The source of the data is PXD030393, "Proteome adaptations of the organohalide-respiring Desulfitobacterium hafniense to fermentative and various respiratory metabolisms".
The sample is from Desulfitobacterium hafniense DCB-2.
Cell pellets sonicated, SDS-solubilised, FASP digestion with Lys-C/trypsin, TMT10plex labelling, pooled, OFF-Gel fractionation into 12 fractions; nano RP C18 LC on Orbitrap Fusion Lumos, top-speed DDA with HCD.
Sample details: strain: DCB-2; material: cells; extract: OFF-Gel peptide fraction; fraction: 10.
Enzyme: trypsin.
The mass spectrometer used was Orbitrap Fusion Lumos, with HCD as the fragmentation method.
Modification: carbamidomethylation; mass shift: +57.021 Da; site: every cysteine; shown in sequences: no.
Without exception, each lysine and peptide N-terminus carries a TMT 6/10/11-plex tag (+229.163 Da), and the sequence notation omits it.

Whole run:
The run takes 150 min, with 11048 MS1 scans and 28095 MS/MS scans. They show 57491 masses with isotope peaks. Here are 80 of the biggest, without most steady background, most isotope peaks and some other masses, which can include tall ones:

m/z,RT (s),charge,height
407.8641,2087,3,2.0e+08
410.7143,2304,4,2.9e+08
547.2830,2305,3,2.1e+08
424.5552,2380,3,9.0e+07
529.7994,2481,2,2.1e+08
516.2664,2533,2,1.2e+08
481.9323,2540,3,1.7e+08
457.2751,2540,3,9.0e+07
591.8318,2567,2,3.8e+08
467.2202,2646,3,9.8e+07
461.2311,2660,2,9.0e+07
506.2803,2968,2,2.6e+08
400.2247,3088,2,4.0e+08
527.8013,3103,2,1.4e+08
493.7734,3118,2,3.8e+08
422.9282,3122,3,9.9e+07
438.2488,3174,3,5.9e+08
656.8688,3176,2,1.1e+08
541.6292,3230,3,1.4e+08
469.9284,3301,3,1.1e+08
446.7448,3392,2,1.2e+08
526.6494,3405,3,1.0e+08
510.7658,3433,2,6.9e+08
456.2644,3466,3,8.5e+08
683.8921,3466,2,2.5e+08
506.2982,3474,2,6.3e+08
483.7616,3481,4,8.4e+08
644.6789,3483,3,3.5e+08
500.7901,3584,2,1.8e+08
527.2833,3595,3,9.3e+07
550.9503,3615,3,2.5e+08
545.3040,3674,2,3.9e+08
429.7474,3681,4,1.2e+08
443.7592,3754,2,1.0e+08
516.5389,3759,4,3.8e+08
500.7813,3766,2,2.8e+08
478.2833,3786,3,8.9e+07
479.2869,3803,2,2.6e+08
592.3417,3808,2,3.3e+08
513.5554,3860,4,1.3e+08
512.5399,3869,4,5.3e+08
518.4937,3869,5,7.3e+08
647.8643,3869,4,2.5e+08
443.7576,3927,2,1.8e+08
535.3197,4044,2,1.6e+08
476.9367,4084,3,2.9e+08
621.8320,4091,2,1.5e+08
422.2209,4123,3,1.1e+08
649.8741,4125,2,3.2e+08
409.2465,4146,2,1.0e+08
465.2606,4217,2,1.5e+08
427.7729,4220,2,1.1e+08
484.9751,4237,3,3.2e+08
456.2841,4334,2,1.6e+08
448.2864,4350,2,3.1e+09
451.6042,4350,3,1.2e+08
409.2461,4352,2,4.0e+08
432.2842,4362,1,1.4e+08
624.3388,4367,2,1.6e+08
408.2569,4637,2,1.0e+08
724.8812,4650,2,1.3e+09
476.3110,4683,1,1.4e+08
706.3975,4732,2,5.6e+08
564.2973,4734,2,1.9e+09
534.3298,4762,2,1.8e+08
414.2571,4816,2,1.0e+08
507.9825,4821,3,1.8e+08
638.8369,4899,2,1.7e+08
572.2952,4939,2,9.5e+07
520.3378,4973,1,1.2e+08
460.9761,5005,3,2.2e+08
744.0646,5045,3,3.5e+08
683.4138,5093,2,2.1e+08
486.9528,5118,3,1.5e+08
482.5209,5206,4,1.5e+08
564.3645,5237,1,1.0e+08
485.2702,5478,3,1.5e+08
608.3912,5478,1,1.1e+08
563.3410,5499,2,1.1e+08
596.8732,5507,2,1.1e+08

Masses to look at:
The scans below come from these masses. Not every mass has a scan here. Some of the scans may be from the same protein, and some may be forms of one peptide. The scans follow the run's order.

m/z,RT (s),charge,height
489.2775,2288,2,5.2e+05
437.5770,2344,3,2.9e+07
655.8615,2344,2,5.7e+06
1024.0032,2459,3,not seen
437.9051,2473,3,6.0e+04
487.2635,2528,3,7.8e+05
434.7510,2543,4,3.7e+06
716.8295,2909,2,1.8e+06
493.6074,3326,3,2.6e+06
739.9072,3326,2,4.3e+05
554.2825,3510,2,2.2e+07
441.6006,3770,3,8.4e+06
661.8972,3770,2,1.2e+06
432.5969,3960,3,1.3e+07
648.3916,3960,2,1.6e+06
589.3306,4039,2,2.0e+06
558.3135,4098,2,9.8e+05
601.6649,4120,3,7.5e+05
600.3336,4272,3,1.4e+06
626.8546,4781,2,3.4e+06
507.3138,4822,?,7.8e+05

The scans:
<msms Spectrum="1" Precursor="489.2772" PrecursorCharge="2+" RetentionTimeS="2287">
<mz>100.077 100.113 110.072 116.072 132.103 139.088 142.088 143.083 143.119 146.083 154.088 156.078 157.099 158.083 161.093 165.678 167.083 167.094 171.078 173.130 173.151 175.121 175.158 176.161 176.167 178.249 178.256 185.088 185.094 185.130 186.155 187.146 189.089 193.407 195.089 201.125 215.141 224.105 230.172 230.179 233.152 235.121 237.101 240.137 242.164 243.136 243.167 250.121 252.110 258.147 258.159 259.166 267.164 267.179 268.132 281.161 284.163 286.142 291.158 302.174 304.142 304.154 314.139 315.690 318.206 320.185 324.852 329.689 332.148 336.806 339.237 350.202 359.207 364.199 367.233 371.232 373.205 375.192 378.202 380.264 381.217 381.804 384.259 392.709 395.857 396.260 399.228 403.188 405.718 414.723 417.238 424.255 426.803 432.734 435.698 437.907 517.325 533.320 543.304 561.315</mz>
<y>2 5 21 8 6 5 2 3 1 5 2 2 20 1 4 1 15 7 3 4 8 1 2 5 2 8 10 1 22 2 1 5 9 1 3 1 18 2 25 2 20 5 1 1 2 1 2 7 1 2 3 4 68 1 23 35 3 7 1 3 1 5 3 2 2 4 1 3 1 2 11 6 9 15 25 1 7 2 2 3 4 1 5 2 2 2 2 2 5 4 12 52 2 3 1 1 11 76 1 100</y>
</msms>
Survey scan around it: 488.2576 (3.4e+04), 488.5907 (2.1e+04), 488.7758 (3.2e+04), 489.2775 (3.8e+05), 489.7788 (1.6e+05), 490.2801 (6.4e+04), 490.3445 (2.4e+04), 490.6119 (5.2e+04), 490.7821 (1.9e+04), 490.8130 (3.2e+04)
Potential peptides:
1. HGHPSTL: 98%
Protein: DUF1156 domain-containing protein (Dhaf_0638, B8FV57)
Labelled peaks:
y1 132.103
y2 233.152
y3 320.185
y4 417.238
b1 367.233
b2 424.255
b3 561.315
b4^2 329.689
b5^2 373.205
y2-H2O 215.141
y3-H2O 302.174
y4-H2O 399.228
b3-H2O 543.304
b5-H2O^2 364.199
b6-H2O^2 414.723
a1 339.237
a2 396.260
a3 533.320
internal PS-CO 157.099
internal ST-CO 161.093
internal PS-H2O 167.083
internal GH-CO 167.094
internal ST-H2O 171.078
internal PS 185.094
internal ST 189.089
internal GH 195.089
internal HP 235.121
internal PST-H2O 268.132
internal PST 286.142
imm(H) 110.072
whole tag 230.172

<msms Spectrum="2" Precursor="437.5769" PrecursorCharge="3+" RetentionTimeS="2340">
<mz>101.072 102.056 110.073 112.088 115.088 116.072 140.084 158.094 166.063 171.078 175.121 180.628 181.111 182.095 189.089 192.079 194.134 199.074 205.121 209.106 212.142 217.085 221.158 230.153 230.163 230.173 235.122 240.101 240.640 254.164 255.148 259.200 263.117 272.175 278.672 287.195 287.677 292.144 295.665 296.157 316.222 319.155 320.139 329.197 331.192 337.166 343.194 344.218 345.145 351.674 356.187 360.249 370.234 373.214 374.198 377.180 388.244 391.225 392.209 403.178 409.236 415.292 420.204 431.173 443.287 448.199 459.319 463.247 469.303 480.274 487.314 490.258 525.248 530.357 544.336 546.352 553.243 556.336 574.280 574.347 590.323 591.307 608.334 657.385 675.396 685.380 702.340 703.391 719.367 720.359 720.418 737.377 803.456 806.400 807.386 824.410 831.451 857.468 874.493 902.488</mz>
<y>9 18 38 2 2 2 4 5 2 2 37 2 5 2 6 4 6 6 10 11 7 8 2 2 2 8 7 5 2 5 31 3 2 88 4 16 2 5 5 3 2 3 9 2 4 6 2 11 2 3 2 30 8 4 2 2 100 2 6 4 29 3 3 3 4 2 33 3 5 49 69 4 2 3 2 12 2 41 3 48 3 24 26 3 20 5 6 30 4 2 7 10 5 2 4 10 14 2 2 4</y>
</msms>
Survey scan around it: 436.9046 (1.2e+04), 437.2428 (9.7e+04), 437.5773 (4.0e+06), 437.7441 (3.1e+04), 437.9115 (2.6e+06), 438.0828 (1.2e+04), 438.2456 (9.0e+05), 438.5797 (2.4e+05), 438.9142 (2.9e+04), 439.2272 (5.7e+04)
Potential peptides:
1. GTVSEQAHPR: 99%
Protein: C_GCAxxG_C_C family protein (Dhaf_3143, B8G0A5)
Labelled peaks:
y1 175.121
y2 272.175
y3 409.236
y3^2 205.121
y4 480.274
y4^2 240.640
y5 608.334
y6 737.377
y7 824.410
b1 287.195
b2 388.244
b3 487.314
b4 574.347
b5 703.391
b6 831.451
b7 902.488
y1-NH3 158.094
y2-H2O 254.164
y2-NH3 255.148
y3-H2O 391.225
y3-NH3 392.209
y4-NH3 463.247
y5-NH3 591.307
y5-NH3^2 296.157
y6-H2O 719.367
y7-H2O 806.400
y7-NH3 807.386
b2-H2O 370.234
b3-H2O 469.303
b4-H2O 556.336
b5-H2O 685.380
a1 259.200
a2 360.249
a3 459.319
a4 546.352
a5 675.396
a6 803.456
a7 874.493
internal AH-CO 181.111
internal SE-CO 189.089
internal SE-H2O 199.074
internal AH 209.106
internal SE 217.085
internal HP 235.122
internal QAH 337.166
internal SEQ 345.145
imm(Q) 101.072
imm(E) 102.056
imm(H) 110.073
imm(R-NH3) 112.088
whole tag 230.173

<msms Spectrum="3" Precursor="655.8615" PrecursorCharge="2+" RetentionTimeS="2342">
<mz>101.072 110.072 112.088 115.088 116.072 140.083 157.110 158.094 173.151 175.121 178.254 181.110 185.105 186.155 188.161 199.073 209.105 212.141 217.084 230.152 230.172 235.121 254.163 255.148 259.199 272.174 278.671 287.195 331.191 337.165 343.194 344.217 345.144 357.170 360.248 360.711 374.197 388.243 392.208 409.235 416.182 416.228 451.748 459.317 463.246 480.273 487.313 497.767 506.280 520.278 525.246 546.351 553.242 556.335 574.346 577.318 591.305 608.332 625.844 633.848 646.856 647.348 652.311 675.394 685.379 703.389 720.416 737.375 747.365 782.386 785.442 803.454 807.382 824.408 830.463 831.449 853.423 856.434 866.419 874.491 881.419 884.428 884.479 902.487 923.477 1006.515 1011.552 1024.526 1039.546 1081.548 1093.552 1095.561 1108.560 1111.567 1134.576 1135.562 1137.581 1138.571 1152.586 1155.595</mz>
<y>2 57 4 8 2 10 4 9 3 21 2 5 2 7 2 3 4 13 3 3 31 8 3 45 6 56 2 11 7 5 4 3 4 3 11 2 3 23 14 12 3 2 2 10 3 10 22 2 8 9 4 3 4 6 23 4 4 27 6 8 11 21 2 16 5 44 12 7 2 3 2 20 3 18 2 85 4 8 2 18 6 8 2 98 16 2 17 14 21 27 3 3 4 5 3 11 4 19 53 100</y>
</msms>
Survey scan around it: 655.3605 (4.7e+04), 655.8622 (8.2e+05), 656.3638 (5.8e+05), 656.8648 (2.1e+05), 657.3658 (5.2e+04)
Same neutral mass as scan 2, at another charge and at about the same time. The peaks in common include that scan's b7, y1, y2, y3, y4, y5, y6 and y7.
Potential peptides:
1. GTVSEQAHPR: 99%
Protein: C_GCAxxG_C_C family protein (Dhaf_3143, B8G0A5)
Labelled peaks:
y1 175.121
y2 272.174
y3 409.235
y4 480.273
y5 608.332
y6 737.375
y7 824.408
y8 923.477
y9 1024.526
b1 287.195
b2 388.243
b3 487.313
b4 574.346
b5 703.389
b6 831.449
b7 902.487
b8 1039.546
b8^2 520.278
y1-H2O 157.110
y1-NH3 158.094
y2-H2O 254.163
y2-NH3 255.148
y3-NH3 392.208
y4-NH3 463.246
y5-NH3 591.305
y7-NH3 807.382
y9-H2O 1006.515
b4-H2O 556.335
b5-H2O 685.379
b7-H2O 884.479
a1 259.199
a2 360.248
a3 459.317
a4 546.351
a5 675.394
a6 803.454
a7 874.491
a8 1011.552
precursor-H2O^2 646.856
precursor-NH3^2 647.348
internal AH-CO 181.110
internal SE-H2O 199.073
internal AH 209.105
internal SE 217.084
internal HP 235.121
internal QAH 337.165
internal SEQ 345.144
internal SEQA 416.182
imm(Q) 101.072
imm(H) 110.072
imm(R-NH3) 112.088
whole tag 230.172

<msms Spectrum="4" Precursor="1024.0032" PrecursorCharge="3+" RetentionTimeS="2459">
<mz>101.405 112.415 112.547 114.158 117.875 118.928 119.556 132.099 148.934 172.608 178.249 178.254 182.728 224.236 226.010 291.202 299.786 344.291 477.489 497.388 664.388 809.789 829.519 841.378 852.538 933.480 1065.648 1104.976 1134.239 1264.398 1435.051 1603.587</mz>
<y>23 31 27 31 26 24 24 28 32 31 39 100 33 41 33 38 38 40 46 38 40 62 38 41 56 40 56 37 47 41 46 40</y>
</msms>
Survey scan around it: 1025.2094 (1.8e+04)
Potential peptides: none found

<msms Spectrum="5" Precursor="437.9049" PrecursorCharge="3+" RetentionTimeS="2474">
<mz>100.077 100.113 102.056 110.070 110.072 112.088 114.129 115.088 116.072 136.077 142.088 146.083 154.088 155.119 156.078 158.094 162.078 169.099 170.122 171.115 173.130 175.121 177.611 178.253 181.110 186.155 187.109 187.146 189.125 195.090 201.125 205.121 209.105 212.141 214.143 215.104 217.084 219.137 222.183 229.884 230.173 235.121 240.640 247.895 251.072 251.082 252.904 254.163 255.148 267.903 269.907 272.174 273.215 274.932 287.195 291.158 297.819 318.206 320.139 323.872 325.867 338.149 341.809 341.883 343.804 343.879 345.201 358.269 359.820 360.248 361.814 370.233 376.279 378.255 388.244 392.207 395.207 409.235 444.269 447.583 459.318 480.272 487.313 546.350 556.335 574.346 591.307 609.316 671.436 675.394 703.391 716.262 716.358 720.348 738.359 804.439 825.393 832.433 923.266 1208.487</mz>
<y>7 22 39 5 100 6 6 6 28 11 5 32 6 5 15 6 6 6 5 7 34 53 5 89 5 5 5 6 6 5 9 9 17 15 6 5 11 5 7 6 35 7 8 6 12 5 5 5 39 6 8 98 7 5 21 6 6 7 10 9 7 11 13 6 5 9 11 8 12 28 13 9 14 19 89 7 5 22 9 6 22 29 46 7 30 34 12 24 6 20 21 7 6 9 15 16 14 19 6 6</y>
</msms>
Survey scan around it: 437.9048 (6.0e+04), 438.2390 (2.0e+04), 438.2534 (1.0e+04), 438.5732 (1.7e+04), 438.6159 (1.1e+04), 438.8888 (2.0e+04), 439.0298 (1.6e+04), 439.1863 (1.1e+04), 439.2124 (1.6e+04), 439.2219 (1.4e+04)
Against scan 2, this peptide measures about 0.98 Da heavier. Shared peaks include scan 2's b4, b5, y1, y2, y3, y3^2, y4 and y4^2. Moved by the same mass: that scan's b6 to 832.433, y5 to 609.316, y6 to 738.359, y7 to 825.393.
Potential peptides:
1. GTVSEQ(deam)AHPR: 99%
Protein: C_GCAxxG_C_C family protein (Dhaf_3143, B8G0A5)
Labelled peaks:
y1 175.121
y2 272.174
y3 409.235
y3^2 205.121
y4 480.272
y4^2 240.640
y5 609.316
y6 738.359
y7 825.393
b1 287.195
b2 388.244
b3 487.313
b4 574.346
b5 703.391
b6 832.433
y1-NH3 158.094
y2-H2O 254.163
y2-NH3 255.148
y3-NH3 392.207
y6-H2O 720.348
b2-H2O 370.233
b4-H2O 556.335
a2 360.248
a3 459.318
a4 546.350
a5 675.394
a6 804.439
internal VS-H2O 169.099
internal TV-CO 173.130
internal AH-CO 181.110
internal VS 187.109
internal TV 201.125
internal AH 209.105
internal SE 217.084
internal HP 235.121
internal Q(deam)AH 338.149
imm(E) 102.056
imm(H) 110.072
imm(R-NH3) 112.088
whole tag 230.173

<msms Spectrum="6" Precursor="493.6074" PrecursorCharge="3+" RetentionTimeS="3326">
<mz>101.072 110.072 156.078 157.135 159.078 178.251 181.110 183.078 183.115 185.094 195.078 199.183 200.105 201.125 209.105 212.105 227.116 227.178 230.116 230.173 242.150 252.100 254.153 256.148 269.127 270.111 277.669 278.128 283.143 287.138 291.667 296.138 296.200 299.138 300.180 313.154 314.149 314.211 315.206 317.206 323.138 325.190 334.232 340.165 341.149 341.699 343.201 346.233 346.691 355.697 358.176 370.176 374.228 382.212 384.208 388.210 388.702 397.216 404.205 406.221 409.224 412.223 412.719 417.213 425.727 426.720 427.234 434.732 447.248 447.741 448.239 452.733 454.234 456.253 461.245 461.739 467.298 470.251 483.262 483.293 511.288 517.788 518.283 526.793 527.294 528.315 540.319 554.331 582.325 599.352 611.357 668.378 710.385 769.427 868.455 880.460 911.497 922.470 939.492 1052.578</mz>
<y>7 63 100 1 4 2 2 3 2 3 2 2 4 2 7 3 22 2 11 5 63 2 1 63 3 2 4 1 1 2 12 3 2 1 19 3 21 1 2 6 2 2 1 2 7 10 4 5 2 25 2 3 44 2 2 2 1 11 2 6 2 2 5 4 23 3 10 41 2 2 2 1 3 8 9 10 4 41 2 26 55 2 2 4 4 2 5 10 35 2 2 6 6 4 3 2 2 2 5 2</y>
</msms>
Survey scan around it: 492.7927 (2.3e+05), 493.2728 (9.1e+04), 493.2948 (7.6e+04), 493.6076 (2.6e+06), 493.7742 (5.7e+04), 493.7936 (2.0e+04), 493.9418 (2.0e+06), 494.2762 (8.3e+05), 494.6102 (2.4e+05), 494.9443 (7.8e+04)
Potential peptides:
1. SGHAQTGALLSAH: 99%
Protein: Metal dependent phosphohydrolase (Dhaf_3619, B8FQU9)
Labelled peaks:
y1 156.078
y2 227.116
y3 314.149
y4 427.234
y5 540.319
y6 611.357
y7 668.378
y8 769.427
y12^3 388.210
b1 317.206
b2 374.228
b3 511.288
b3^2 256.148
b4 582.325
b4^2 291.667
b5 710.385
b5^2 355.697
b6^2 406.221
b7 868.455
b7^2 434.732
b8 939.492
b8^2 470.251
b9 1052.578
b9^2 526.793
y2-H2O 209.105
y3-H2O 296.138
y4-H2O 409.224
y9-NH3 880.460
b5-H2O^2 346.691
b6-H2O^2 397.216
b7-H2O^2 425.727
b8-NH3 922.470
b8-H2O^2 461.245
b8-NH3^2 461.739
b9-H2O^2 517.788
b9-NH3^2 518.283
a2 346.233
a3 483.293
a4 554.331
a8 911.497
internal TG 159.078
internal LS-H2O 183.115
internal LL-CO 199.183
internal AQ 200.105
internal LS 201.125
internal QT-H2O 212.105
internal LL 227.178
internal QT 230.116
internal GAL 242.150
internal QTG-H2O 269.127
internal QTG 287.138
internal LLS-H2O 296.200
internal LLS 314.211
internal TGAL 343.201
internal AQTG 358.176
imm(Q) 101.072
imm(H) 110.072
whole tag 230.173
b9^2 isotope 527.294

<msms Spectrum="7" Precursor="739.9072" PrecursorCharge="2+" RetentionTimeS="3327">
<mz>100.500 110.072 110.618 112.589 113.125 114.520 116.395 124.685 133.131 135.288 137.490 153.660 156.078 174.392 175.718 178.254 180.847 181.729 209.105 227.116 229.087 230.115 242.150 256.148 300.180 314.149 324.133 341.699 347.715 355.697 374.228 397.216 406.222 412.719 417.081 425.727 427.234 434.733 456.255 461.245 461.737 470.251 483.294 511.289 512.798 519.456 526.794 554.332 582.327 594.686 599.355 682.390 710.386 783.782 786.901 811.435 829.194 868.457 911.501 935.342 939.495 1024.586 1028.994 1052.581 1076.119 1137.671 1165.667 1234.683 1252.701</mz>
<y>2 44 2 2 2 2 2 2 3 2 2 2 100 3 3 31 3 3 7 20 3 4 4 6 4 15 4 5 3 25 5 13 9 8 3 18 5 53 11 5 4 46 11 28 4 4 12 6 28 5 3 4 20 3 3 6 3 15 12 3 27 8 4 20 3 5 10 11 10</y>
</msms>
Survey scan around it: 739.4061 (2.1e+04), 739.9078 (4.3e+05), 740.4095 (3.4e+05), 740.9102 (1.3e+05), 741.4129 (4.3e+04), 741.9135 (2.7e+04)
The same neutral mass as scan 6, at another charge and at about the same time. Recurring here: that scan's b8, b8^2, b9, b9^2, y1, y2, y3 and y4.
Potential peptides:
1. SGHAQTGALLSAH: 99%
Protein: Metal dependent phosphohydrolase (Dhaf_3619, B8FQU9)
Labelled peaks:
y1 156.078
y2 227.116
y3 314.149
y4 427.234
b2 374.228
b3 511.289
b4 582.327
b5 710.386
b6 811.435
b6^2 406.222
b7 868.457
b7^2 434.733
b8 939.495
b8^2 470.251
b9 1052.581
b9^2 526.794
b10 1165.667
b11 1252.701
y2-H2O 209.105
b6-H2O^2 397.216
b7-H2O^2 425.727
b8-H2O^2 461.245
b8-NH3^2 461.737
b11-H2O 1234.683
a3 483.294
a4 554.332
a5 682.390
a8 911.501
a9 1024.586
a10 1137.671
internal QT 230.115
internal GAL 242.150
imm(H) 110.072

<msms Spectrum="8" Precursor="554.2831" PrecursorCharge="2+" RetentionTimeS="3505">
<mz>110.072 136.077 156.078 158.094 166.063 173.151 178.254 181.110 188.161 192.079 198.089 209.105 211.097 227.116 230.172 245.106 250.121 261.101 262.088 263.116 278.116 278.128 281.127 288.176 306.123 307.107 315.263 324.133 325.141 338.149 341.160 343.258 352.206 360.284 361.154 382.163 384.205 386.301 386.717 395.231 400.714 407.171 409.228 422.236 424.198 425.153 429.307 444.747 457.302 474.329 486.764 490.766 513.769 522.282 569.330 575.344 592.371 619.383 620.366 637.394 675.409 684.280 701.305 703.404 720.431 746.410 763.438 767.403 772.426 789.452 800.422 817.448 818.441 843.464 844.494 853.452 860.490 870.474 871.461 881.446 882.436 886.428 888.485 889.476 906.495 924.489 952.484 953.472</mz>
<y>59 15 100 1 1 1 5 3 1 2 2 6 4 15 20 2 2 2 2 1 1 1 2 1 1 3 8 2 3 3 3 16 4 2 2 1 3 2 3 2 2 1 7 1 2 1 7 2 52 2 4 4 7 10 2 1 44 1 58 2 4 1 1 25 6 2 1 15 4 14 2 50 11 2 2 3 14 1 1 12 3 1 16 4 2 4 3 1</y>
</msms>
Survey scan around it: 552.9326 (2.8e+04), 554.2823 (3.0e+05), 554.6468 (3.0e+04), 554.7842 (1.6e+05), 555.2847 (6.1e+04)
Potential peptides:
1. LNYM(ox)NAH: 99%
Protein: Glutamate--tRNA ligase (gltX, Q250Q8)
Labelled peaks:
y1 156.078
y2 227.116
y3 341.160
b1 343.258
b2 457.302
b3 620.366
b4 767.403
b5 881.446
b6 952.484
y2-H2O 209.105
y3-NH3 324.133
y4-CH4SO 424.198
y6-CH4SO 701.305
b4-CH4SO 703.404
b5-CH4SO 817.448
b6-CH4SO 888.485
a1 315.263
a2 429.307
a3 592.371
a5 853.452
a6 924.489
precursor-CH4SO^2 522.282
internal NY-CO 250.121
internal M(ox)N 262.088
internal NY 278.116
internal NYM(ox) 425.153
imm(H) 110.072
imm(Y) 136.077
whole tag 230.172

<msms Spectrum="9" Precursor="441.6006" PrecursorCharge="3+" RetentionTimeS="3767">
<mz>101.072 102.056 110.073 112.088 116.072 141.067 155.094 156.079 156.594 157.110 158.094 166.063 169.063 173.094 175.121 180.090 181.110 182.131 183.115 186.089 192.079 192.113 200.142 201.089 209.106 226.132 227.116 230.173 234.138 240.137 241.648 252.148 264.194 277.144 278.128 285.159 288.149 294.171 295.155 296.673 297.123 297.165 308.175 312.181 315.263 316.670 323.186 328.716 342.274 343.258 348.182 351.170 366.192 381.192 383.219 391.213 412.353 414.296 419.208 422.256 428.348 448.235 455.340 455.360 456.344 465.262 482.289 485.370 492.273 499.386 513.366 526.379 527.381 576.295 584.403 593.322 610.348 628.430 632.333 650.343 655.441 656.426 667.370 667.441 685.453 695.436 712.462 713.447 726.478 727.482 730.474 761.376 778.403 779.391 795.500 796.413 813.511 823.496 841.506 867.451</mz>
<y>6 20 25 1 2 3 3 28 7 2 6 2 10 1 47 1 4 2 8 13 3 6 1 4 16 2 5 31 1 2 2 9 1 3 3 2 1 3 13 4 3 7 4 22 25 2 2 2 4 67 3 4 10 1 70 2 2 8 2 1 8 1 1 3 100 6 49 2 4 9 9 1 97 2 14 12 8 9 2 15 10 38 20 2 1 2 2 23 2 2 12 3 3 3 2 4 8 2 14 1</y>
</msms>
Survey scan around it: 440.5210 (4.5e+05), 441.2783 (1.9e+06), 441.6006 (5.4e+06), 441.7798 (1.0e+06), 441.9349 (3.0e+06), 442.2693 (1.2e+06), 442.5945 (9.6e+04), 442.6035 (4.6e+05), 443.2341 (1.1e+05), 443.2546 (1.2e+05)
Potential peptides:
1. ILAEGQVAHR: 99%
Protein: t-SNARE coiled-coil homology domain-containing protein (Dhaf_4211, B8FTX6)
Labelled peaks:
y1 175.121
y2 312.181
y2^2 156.594
y3 383.219
y3^2 192.113
y4 482.289
y4^2 241.648
y5 610.348
y6 667.370
y7 796.413
y8 867.451
b1 343.258
b2 456.344
b3 527.381
b4 656.426
b5 713.447
b6 841.506
y1-H2O 157.110
y1-NH3 158.094
y2-H2O 294.171
y2-NH3 295.155
y3-NH3 366.192
y4-NH3 465.262
y5-NH3 593.322
y5-NH3^2 297.165
y6-NH3 650.343
y7-H2O 778.403
y7-NH3 779.391
b5-H2O 695.436
b6-H2O 823.496
a1 315.263
a2 428.348
a3 499.386
a4 628.430
a5 685.453
a6 813.511
internal AE-CO 173.094
internal AH-CO 181.110
internal GQ 186.089
internal AE 201.089
internal AH 209.106
internal GQV 285.159
internal VAH 308.175
imm(Q) 101.072
imm(E) 102.056
imm(H) 110.073
imm(R-NH3) 112.088
whole tag 230.173

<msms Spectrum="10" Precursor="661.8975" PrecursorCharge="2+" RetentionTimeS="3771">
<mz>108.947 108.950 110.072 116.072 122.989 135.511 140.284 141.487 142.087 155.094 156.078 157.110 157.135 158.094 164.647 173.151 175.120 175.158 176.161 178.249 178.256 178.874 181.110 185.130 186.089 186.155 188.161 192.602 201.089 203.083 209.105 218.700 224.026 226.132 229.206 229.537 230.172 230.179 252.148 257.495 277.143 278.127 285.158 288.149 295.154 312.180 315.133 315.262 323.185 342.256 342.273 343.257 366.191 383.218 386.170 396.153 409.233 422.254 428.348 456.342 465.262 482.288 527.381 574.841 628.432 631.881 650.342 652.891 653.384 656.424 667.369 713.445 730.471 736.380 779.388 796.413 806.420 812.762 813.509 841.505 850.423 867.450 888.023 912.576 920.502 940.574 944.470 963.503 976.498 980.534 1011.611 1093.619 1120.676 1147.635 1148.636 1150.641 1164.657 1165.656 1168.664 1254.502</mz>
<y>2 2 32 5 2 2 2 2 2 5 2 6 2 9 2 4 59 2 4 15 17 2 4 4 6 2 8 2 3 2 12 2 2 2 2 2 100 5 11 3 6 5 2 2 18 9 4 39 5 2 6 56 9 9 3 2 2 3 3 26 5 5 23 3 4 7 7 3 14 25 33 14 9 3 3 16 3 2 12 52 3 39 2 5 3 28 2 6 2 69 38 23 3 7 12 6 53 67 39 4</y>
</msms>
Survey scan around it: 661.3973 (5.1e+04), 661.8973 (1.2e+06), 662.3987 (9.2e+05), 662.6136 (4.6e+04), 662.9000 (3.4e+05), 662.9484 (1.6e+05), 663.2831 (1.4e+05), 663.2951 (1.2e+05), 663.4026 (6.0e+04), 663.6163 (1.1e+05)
The same neutral mass as scan 9, at another charge and at about the same time. Recurring here: scan 9's b6, y1, y2, y3, y4, y6, y7 and y8.
Potential peptides:
1. ILAEGQVAHR: 99%
Protein: t-SNARE coiled-coil homology domain-containing protein (Dhaf_4211, B8FTX6)
Labelled peaks:
y1 175.120
y2 312.180
y3 383.218
y4 482.288
y6 667.369
y7 796.413
y8 867.450
y9 980.534
b1 343.257
b2 456.342
b3 527.381
b4 656.424
b5 713.445
b6 841.505
b7 940.574
b8 1011.611
b9^2 574.841
y1-H2O 157.110
y1-NH3 158.094
y2-NH3 295.154
y3-NH3 366.191
y4-NH3 465.262
y6-NH3 650.342
y7-NH3 779.388
y8-NH3 850.423
y9-NH3 963.503
a1 315.262
a2 428.348
a4 628.432
a6 813.509
a7 912.576
precursor-H2O^2 652.891
precursor-NH3^2 653.384
internal LA-CO 157.135
internal AH-CO 181.110
internal LA 185.130
internal GQ 186.089
internal AE 201.089
internal AH 209.105
internal GQV 285.158
internal EGQ 315.133
internal AEGQ 386.170
imm(H) 110.072
whole tag 230.172

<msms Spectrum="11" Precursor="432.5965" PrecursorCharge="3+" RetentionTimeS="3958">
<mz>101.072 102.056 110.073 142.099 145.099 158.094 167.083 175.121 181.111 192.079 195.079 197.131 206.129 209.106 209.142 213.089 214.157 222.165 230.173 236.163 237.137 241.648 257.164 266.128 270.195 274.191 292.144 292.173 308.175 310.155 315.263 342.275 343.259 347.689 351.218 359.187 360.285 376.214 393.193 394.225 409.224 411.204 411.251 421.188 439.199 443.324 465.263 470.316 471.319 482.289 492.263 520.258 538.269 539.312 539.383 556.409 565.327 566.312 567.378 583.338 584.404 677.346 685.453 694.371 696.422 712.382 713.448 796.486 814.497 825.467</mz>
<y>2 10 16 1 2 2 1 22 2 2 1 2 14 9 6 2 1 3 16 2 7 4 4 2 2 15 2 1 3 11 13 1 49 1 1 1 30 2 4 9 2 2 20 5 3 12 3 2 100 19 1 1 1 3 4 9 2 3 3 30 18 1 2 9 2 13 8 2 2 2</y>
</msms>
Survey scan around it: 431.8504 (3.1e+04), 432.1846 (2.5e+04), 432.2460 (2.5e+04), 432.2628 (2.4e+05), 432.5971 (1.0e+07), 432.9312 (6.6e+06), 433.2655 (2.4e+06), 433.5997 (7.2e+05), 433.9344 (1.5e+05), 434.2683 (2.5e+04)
Potential peptides:
1. LQIETAHVR: 99%
Protein: Uncharacterized protein (Dhaf_4507, B8FWL0)
Labelled peaks:
y1 175.121
y2 274.191
y3 411.251
y3^2 206.129
y4 482.289
y4^2 241.648
y5 583.338
y5^2 292.173
y6 712.382
y7 825.467
b1 343.259
b2 471.319
b3 584.404
b4 713.448
b5 814.497
y1-NH3 158.094
y2-NH3 257.164
y3-NH3 394.225
y4-NH3 465.263
y5-H2O 565.327
y5-NH3 566.312
y6-H2O 694.371
y6-H2O^2 347.689
b3-NH3 567.378
b4-NH3 696.422
b5-H2O 796.486
a1 315.263
a2 443.324
a3 556.409
a4 685.453
internal AH-CO 181.111
internal AH 209.106
internal HV-CO 209.142
internal HV 237.137
internal TAH-H2O 292.144
internal AHV 308.175
internal TAH 310.155
internal TAHV 409.224
internal ETAH 439.199
imm(Q) 101.072
imm(E) 102.056
imm(H) 110.073
whole tag 230.173

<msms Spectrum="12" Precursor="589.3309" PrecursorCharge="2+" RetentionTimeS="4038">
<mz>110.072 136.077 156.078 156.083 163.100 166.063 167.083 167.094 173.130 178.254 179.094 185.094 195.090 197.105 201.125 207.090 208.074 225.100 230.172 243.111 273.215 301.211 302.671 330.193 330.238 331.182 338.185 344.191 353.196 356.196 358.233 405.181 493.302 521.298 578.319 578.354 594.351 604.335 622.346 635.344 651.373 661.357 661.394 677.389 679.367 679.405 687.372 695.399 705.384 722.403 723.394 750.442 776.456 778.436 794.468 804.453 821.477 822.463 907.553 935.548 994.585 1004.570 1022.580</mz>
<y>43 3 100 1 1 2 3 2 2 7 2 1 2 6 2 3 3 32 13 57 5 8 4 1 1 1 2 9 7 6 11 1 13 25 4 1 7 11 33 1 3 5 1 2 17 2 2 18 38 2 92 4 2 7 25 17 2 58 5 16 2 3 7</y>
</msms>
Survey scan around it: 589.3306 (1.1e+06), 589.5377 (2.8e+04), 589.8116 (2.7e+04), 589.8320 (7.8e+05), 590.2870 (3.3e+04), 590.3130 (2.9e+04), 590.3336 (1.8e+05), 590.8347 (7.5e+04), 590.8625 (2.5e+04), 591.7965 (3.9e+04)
Potential peptides:
1. AGYTTVISH: 99%
Protein: Enolase 2 (eno2, Q24MW5)
Labelled peaks:
y1 156.078
y2 243.111
y3 356.196
b1 301.211
b2 358.233
b3 521.298
b4 622.346
b5 723.394
b6 822.463
b7 935.548
b8 1022.580
y2-H2O 225.100
y3-H2O 338.185
b4-H2O 604.335
b5-H2O 705.384
b6-H2O 804.453
b8-H2O 1004.570
a1 273.215
a2 330.238
a3 493.302
a4 594.351
a5 695.399
a6 794.468
a7 907.553
a8 994.585
internal TV-CO 173.130
internal TV 201.125
imm(H) 110.072
imm(Y) 136.077
whole tag 230.172

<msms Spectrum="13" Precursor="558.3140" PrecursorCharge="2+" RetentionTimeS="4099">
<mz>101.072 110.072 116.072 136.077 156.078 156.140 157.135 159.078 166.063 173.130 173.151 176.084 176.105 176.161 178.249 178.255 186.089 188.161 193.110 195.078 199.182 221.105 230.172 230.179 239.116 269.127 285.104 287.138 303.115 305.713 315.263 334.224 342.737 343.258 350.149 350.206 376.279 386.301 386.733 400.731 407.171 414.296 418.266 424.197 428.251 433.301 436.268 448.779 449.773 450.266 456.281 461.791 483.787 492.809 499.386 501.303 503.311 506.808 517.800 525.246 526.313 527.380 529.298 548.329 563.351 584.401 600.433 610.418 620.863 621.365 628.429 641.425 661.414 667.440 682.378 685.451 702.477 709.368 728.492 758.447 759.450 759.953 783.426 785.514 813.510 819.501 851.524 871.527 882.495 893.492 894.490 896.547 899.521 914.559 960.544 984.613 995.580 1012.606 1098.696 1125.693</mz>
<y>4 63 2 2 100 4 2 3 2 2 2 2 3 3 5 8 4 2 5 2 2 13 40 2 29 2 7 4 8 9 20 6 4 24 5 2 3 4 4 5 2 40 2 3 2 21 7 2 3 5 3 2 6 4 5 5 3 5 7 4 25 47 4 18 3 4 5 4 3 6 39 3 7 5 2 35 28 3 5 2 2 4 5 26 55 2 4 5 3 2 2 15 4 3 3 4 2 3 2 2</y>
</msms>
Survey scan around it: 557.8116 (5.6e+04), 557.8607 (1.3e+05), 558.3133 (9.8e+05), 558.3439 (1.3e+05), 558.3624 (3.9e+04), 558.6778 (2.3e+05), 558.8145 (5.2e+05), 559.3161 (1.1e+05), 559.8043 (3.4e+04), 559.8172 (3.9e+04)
Potential peptides:
1. IALTGQM(ox)H: 99%
Protein: Glutamate--tRNA ligase (gltX, Q250Q8)
Labelled peaks:
y1 156.078
y2 303.115
b1 343.258
b2 414.296
b3 527.380
b4 628.429
b5 685.451
b6 813.510
b7 960.544
y2-CH4SO 239.116
y2-H2O 285.104
y4-CH4SO 424.197
y5-CH4SO 525.246
y7-CH4SO 709.368
b4-H2O 610.418
b5-H2O 667.440
b7-CH4SO 896.547
a1 315.263
a2 386.301
a3 499.386
a4 600.433
a6 785.514
precursor-CH4SO^2 526.313
internal TG 159.078
internal GQ 186.089
internal TGQ-H2O 269.127
internal TGQ 287.138
imm(Q) 101.072
imm(H) 110.072
whole tag 230.172

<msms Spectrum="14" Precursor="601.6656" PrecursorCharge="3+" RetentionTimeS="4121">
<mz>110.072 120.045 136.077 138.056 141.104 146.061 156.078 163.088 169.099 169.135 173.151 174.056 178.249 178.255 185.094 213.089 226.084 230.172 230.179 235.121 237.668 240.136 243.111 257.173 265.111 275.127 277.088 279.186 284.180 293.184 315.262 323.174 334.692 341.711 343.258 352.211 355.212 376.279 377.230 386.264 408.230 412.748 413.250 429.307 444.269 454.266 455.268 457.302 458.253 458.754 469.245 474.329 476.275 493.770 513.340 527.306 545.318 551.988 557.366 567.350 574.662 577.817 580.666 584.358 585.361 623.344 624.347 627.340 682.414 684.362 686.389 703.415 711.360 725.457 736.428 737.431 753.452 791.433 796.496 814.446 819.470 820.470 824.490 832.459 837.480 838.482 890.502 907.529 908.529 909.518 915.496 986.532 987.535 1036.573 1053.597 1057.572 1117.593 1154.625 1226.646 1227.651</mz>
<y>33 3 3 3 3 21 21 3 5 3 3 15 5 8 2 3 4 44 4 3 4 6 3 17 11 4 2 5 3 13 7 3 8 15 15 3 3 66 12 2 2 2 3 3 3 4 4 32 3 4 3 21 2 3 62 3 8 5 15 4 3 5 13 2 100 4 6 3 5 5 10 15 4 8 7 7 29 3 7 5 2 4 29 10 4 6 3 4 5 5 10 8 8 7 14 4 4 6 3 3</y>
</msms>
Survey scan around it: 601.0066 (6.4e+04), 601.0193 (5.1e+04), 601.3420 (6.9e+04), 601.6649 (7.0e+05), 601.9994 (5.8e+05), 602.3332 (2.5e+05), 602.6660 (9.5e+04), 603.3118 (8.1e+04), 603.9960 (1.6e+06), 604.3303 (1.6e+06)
Potential peptides:
1. LNQPAAM(ox)EW(kyn)HK: 90%
Protein: Diguanylate cyclase (Dhaf_0567, B8FUY7)
Labelled peaks:
y1 376.279
y2 513.340
y2^2 257.173
y3 703.415
y3^2 352.211
y4 832.459
b1 343.258
b2 457.302
b3 585.361
b4 682.414
b5 753.452
b6 824.490
y3-NH3 686.389
y4-H2O 814.446
y5-CH4SO 915.496
y6-CH4SO 986.532
y7-CH4SO 1057.572
y8-CH4SO 1154.625
b3-H2O 567.350
b5-NH3 736.428
b7-CH4SO 907.529
b8-CH4SO 1036.573
b9-CH4SO 1226.646
a1 315.262
a2 429.307
a3 557.366
a5 725.457
a6 796.496
internal PA-CO 141.104
internal PA 169.099
internal PAA 240.136
internal NQ 243.111
internal M(ox)E 277.088
imm(H) 110.072
whole tag 230.172
y6-CH4SO isotope 987.535
b9-CH4SO isotope 1227.651

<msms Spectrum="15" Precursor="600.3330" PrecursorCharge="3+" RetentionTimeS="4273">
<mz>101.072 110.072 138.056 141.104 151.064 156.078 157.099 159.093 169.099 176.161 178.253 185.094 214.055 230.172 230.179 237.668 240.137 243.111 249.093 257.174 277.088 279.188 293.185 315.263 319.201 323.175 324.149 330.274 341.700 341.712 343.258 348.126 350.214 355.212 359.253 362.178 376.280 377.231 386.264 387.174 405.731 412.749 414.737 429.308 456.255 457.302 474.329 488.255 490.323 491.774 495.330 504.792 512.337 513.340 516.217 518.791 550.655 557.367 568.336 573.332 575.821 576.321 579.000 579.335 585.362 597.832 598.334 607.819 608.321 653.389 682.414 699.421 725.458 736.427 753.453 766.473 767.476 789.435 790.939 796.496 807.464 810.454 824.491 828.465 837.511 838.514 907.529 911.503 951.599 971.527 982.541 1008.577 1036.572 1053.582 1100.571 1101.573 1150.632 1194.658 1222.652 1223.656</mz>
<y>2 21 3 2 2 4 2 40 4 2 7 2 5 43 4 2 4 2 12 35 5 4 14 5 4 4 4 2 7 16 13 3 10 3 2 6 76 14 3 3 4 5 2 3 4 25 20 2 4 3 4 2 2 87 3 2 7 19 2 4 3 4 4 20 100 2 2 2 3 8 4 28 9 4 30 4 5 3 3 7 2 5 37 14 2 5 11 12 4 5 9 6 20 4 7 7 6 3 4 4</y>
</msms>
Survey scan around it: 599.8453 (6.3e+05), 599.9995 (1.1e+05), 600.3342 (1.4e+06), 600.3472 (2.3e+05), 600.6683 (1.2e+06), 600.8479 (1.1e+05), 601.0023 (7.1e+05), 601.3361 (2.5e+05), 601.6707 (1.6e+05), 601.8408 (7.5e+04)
Relative to scan 14, the neutral mass is about 4.00 Da lighter. Recurring here: that scan's b2, b3, b4, b5, b6, y1, y2 and y2^2. Moved by the same mass, divided by the ion's charge: scan 14's y3 to 699.421, y3^2 to 350.214, y4 to 828.465.
Potential peptides:
1. LNQPAAM(ox)EWHK: 99%
Protein: Diguanylate cyclase (Dhaf_0567, B8FUY7)
Labelled peaks:
y1 376.280
y2 513.340
y2^2 257.174
y3 699.421
y3^2 350.214
y4 828.465
y4^2 414.737
y5^2 488.255
y8^2 607.819
b1 343.258
b2 457.302
b3 585.362
b4 682.414
b5 753.453
b6 824.491
b7 971.527
b8 1100.571
y1-NH3 359.253
y2-H2O 495.330
y3-NH3^2 341.700
y4-H2O 810.454
y4-H2O^2 405.731
y5-CH4SO 911.503
y5-CH4SO^2 456.255
y6-CH4SO 982.541
y7-CH4SO 1053.582
y8-CH4SO 1150.632
y8-CH4SO^2 575.821
b3-NH3 568.336
b5-NH3 736.427
b6-NH3 807.464
b7-CH4SO 907.529
b8-CH4SO 1036.572
b9-CH4SO 1222.652
a1 315.263
a2 429.308
a3 557.367
a5 725.458
a6 796.496
precursor-CH4SO^3 579.000
internal PA-CO 141.104
internal PA 169.099
internal PAA 240.137
internal NQ 243.111
internal M(ox)E-CO 249.093
internal M(ox)E 277.088
internal WH 324.149
internal AM(ox)E 348.126
internal PAAM(ox) 387.174
internal PAAM(ox)E 516.217
imm(Q) 101.072
imm(H) 110.072
imm(W) 159.093
whole tag 230.172
b8 isotope 1101.573
b9-CH4SO isotope 1223.656

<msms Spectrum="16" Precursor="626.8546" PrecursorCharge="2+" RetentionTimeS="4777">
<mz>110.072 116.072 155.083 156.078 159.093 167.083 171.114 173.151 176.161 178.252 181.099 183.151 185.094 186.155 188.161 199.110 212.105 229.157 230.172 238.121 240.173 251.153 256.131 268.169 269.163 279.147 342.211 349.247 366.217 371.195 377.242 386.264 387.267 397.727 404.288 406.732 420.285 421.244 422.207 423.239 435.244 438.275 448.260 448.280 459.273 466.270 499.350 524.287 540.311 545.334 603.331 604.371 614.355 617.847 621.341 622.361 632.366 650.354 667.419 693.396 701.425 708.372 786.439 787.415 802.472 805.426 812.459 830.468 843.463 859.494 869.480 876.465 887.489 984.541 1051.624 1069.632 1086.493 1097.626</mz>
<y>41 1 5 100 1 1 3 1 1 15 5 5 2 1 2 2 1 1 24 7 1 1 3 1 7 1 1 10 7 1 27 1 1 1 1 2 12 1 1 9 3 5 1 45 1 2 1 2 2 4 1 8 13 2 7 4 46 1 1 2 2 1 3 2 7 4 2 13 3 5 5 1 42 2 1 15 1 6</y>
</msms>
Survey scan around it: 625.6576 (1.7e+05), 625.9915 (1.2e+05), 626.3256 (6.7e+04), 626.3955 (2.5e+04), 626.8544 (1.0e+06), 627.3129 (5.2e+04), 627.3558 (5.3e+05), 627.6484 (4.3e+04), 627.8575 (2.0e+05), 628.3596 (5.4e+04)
Potential peptides:
1. FAPSPTGPLH: 99%
Protein: Glutamate--tRNA ligase (gltX, Q250Q8)
Labelled peaks:
y1 156.078
y2 269.163
y3 366.217
y4 423.239
y5 524.287
y6 621.341
y7 708.372
y8 805.426
y9 876.465
b1 377.242
b2 448.280
b3 545.334
b4 632.366
b6 830.468
b7 887.489
b8 984.541
b9 1097.626
y2-H2O 251.153
y6-H2O 603.331
y8-H2O 787.415
b4-H2O 614.355
b6-H2O 812.459
b7-H2O 869.480
a1 349.247
a2 420.285
a4 604.371
a6 802.472
a7 859.494
a9 1069.632
precursor-H2O^2 617.847
internal GP 155.083
internal PS-H2O 167.083
internal PT-CO 171.114
internal PT-H2O 181.099
internal PS 185.094
internal PT 199.110
internal APS-H2O 238.121
internal APS 256.131
internal GPL 268.169
internal PTGPL 466.270
imm(H) 110.072
whole tag 230.172

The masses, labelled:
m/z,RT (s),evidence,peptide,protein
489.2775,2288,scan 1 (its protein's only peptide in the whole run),HGHPSTL,DUF1156 domain-containing protein (B8FV57) (rests on one peptide)
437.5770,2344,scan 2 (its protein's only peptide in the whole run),GTVSEQAHPR,C_GCAxxG_C_C family protein (B8G0A5) (rests on one peptide)
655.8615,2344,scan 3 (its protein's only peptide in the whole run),GTVSEQAHPR,C_GCAxxG_C_C family protein (B8G0A5) (rests on one peptide)
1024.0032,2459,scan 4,not assigned,-
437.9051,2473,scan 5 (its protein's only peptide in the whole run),GTVSEQ(deam)AHPR,C_GCAxxG_C_C family protein (B8G0A5) (rests on one peptide)
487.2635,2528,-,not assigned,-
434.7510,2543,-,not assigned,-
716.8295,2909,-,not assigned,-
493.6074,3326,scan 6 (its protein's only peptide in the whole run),SGHAQTGALLSAH,Metal dependent phosphohydrolase (B8FQU9) (rests on one peptide)
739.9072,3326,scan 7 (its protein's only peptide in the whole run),SGHAQTGALLSAH,Metal dependent phosphohydrolase (B8FQU9) (rests on one peptide)
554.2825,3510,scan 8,LNYM(ox)NAH,gltX
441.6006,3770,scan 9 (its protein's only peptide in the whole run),ILAEGQVAHR,t-SNARE coiled-coil homology domain-containing protein (B8FTX6) (rests on one peptide)
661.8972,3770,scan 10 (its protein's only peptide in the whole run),ILAEGQVAHR,t-SNARE coiled-coil homology domain-containing protein (B8FTX6) (rests on one peptide)
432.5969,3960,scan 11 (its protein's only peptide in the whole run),LQIETAHVR,Uncharacterized protein (B8FWL0) (rests on one peptide)
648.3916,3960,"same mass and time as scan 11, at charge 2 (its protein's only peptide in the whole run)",LQIETAHVR,Uncharacterized protein (B8FWL0) (rests on one peptide)
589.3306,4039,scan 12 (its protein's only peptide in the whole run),AGYTTVISH,eno2 (rests on one peptide)
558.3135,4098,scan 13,IALTGQM(ox)H,gltX
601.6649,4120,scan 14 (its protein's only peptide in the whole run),LNQPAAM(ox)EW(kyn)HK,Diguanylate cyclase (B8FUY7) (rests on one peptide)
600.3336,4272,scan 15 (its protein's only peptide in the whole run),LNQPAAM(ox)EWHK,Diguanylate cyclase (B8FUY7) (rests on one peptide)
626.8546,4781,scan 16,FAPSPTGPLH,gltX
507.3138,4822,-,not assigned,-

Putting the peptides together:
- Scans 8, 13 and 16: 3 peptides of Glutamate--tRNA ligase (gltX, Q250Q8). These scans cover residues 6-15, 316-322 and 450-457 of its 488 residues.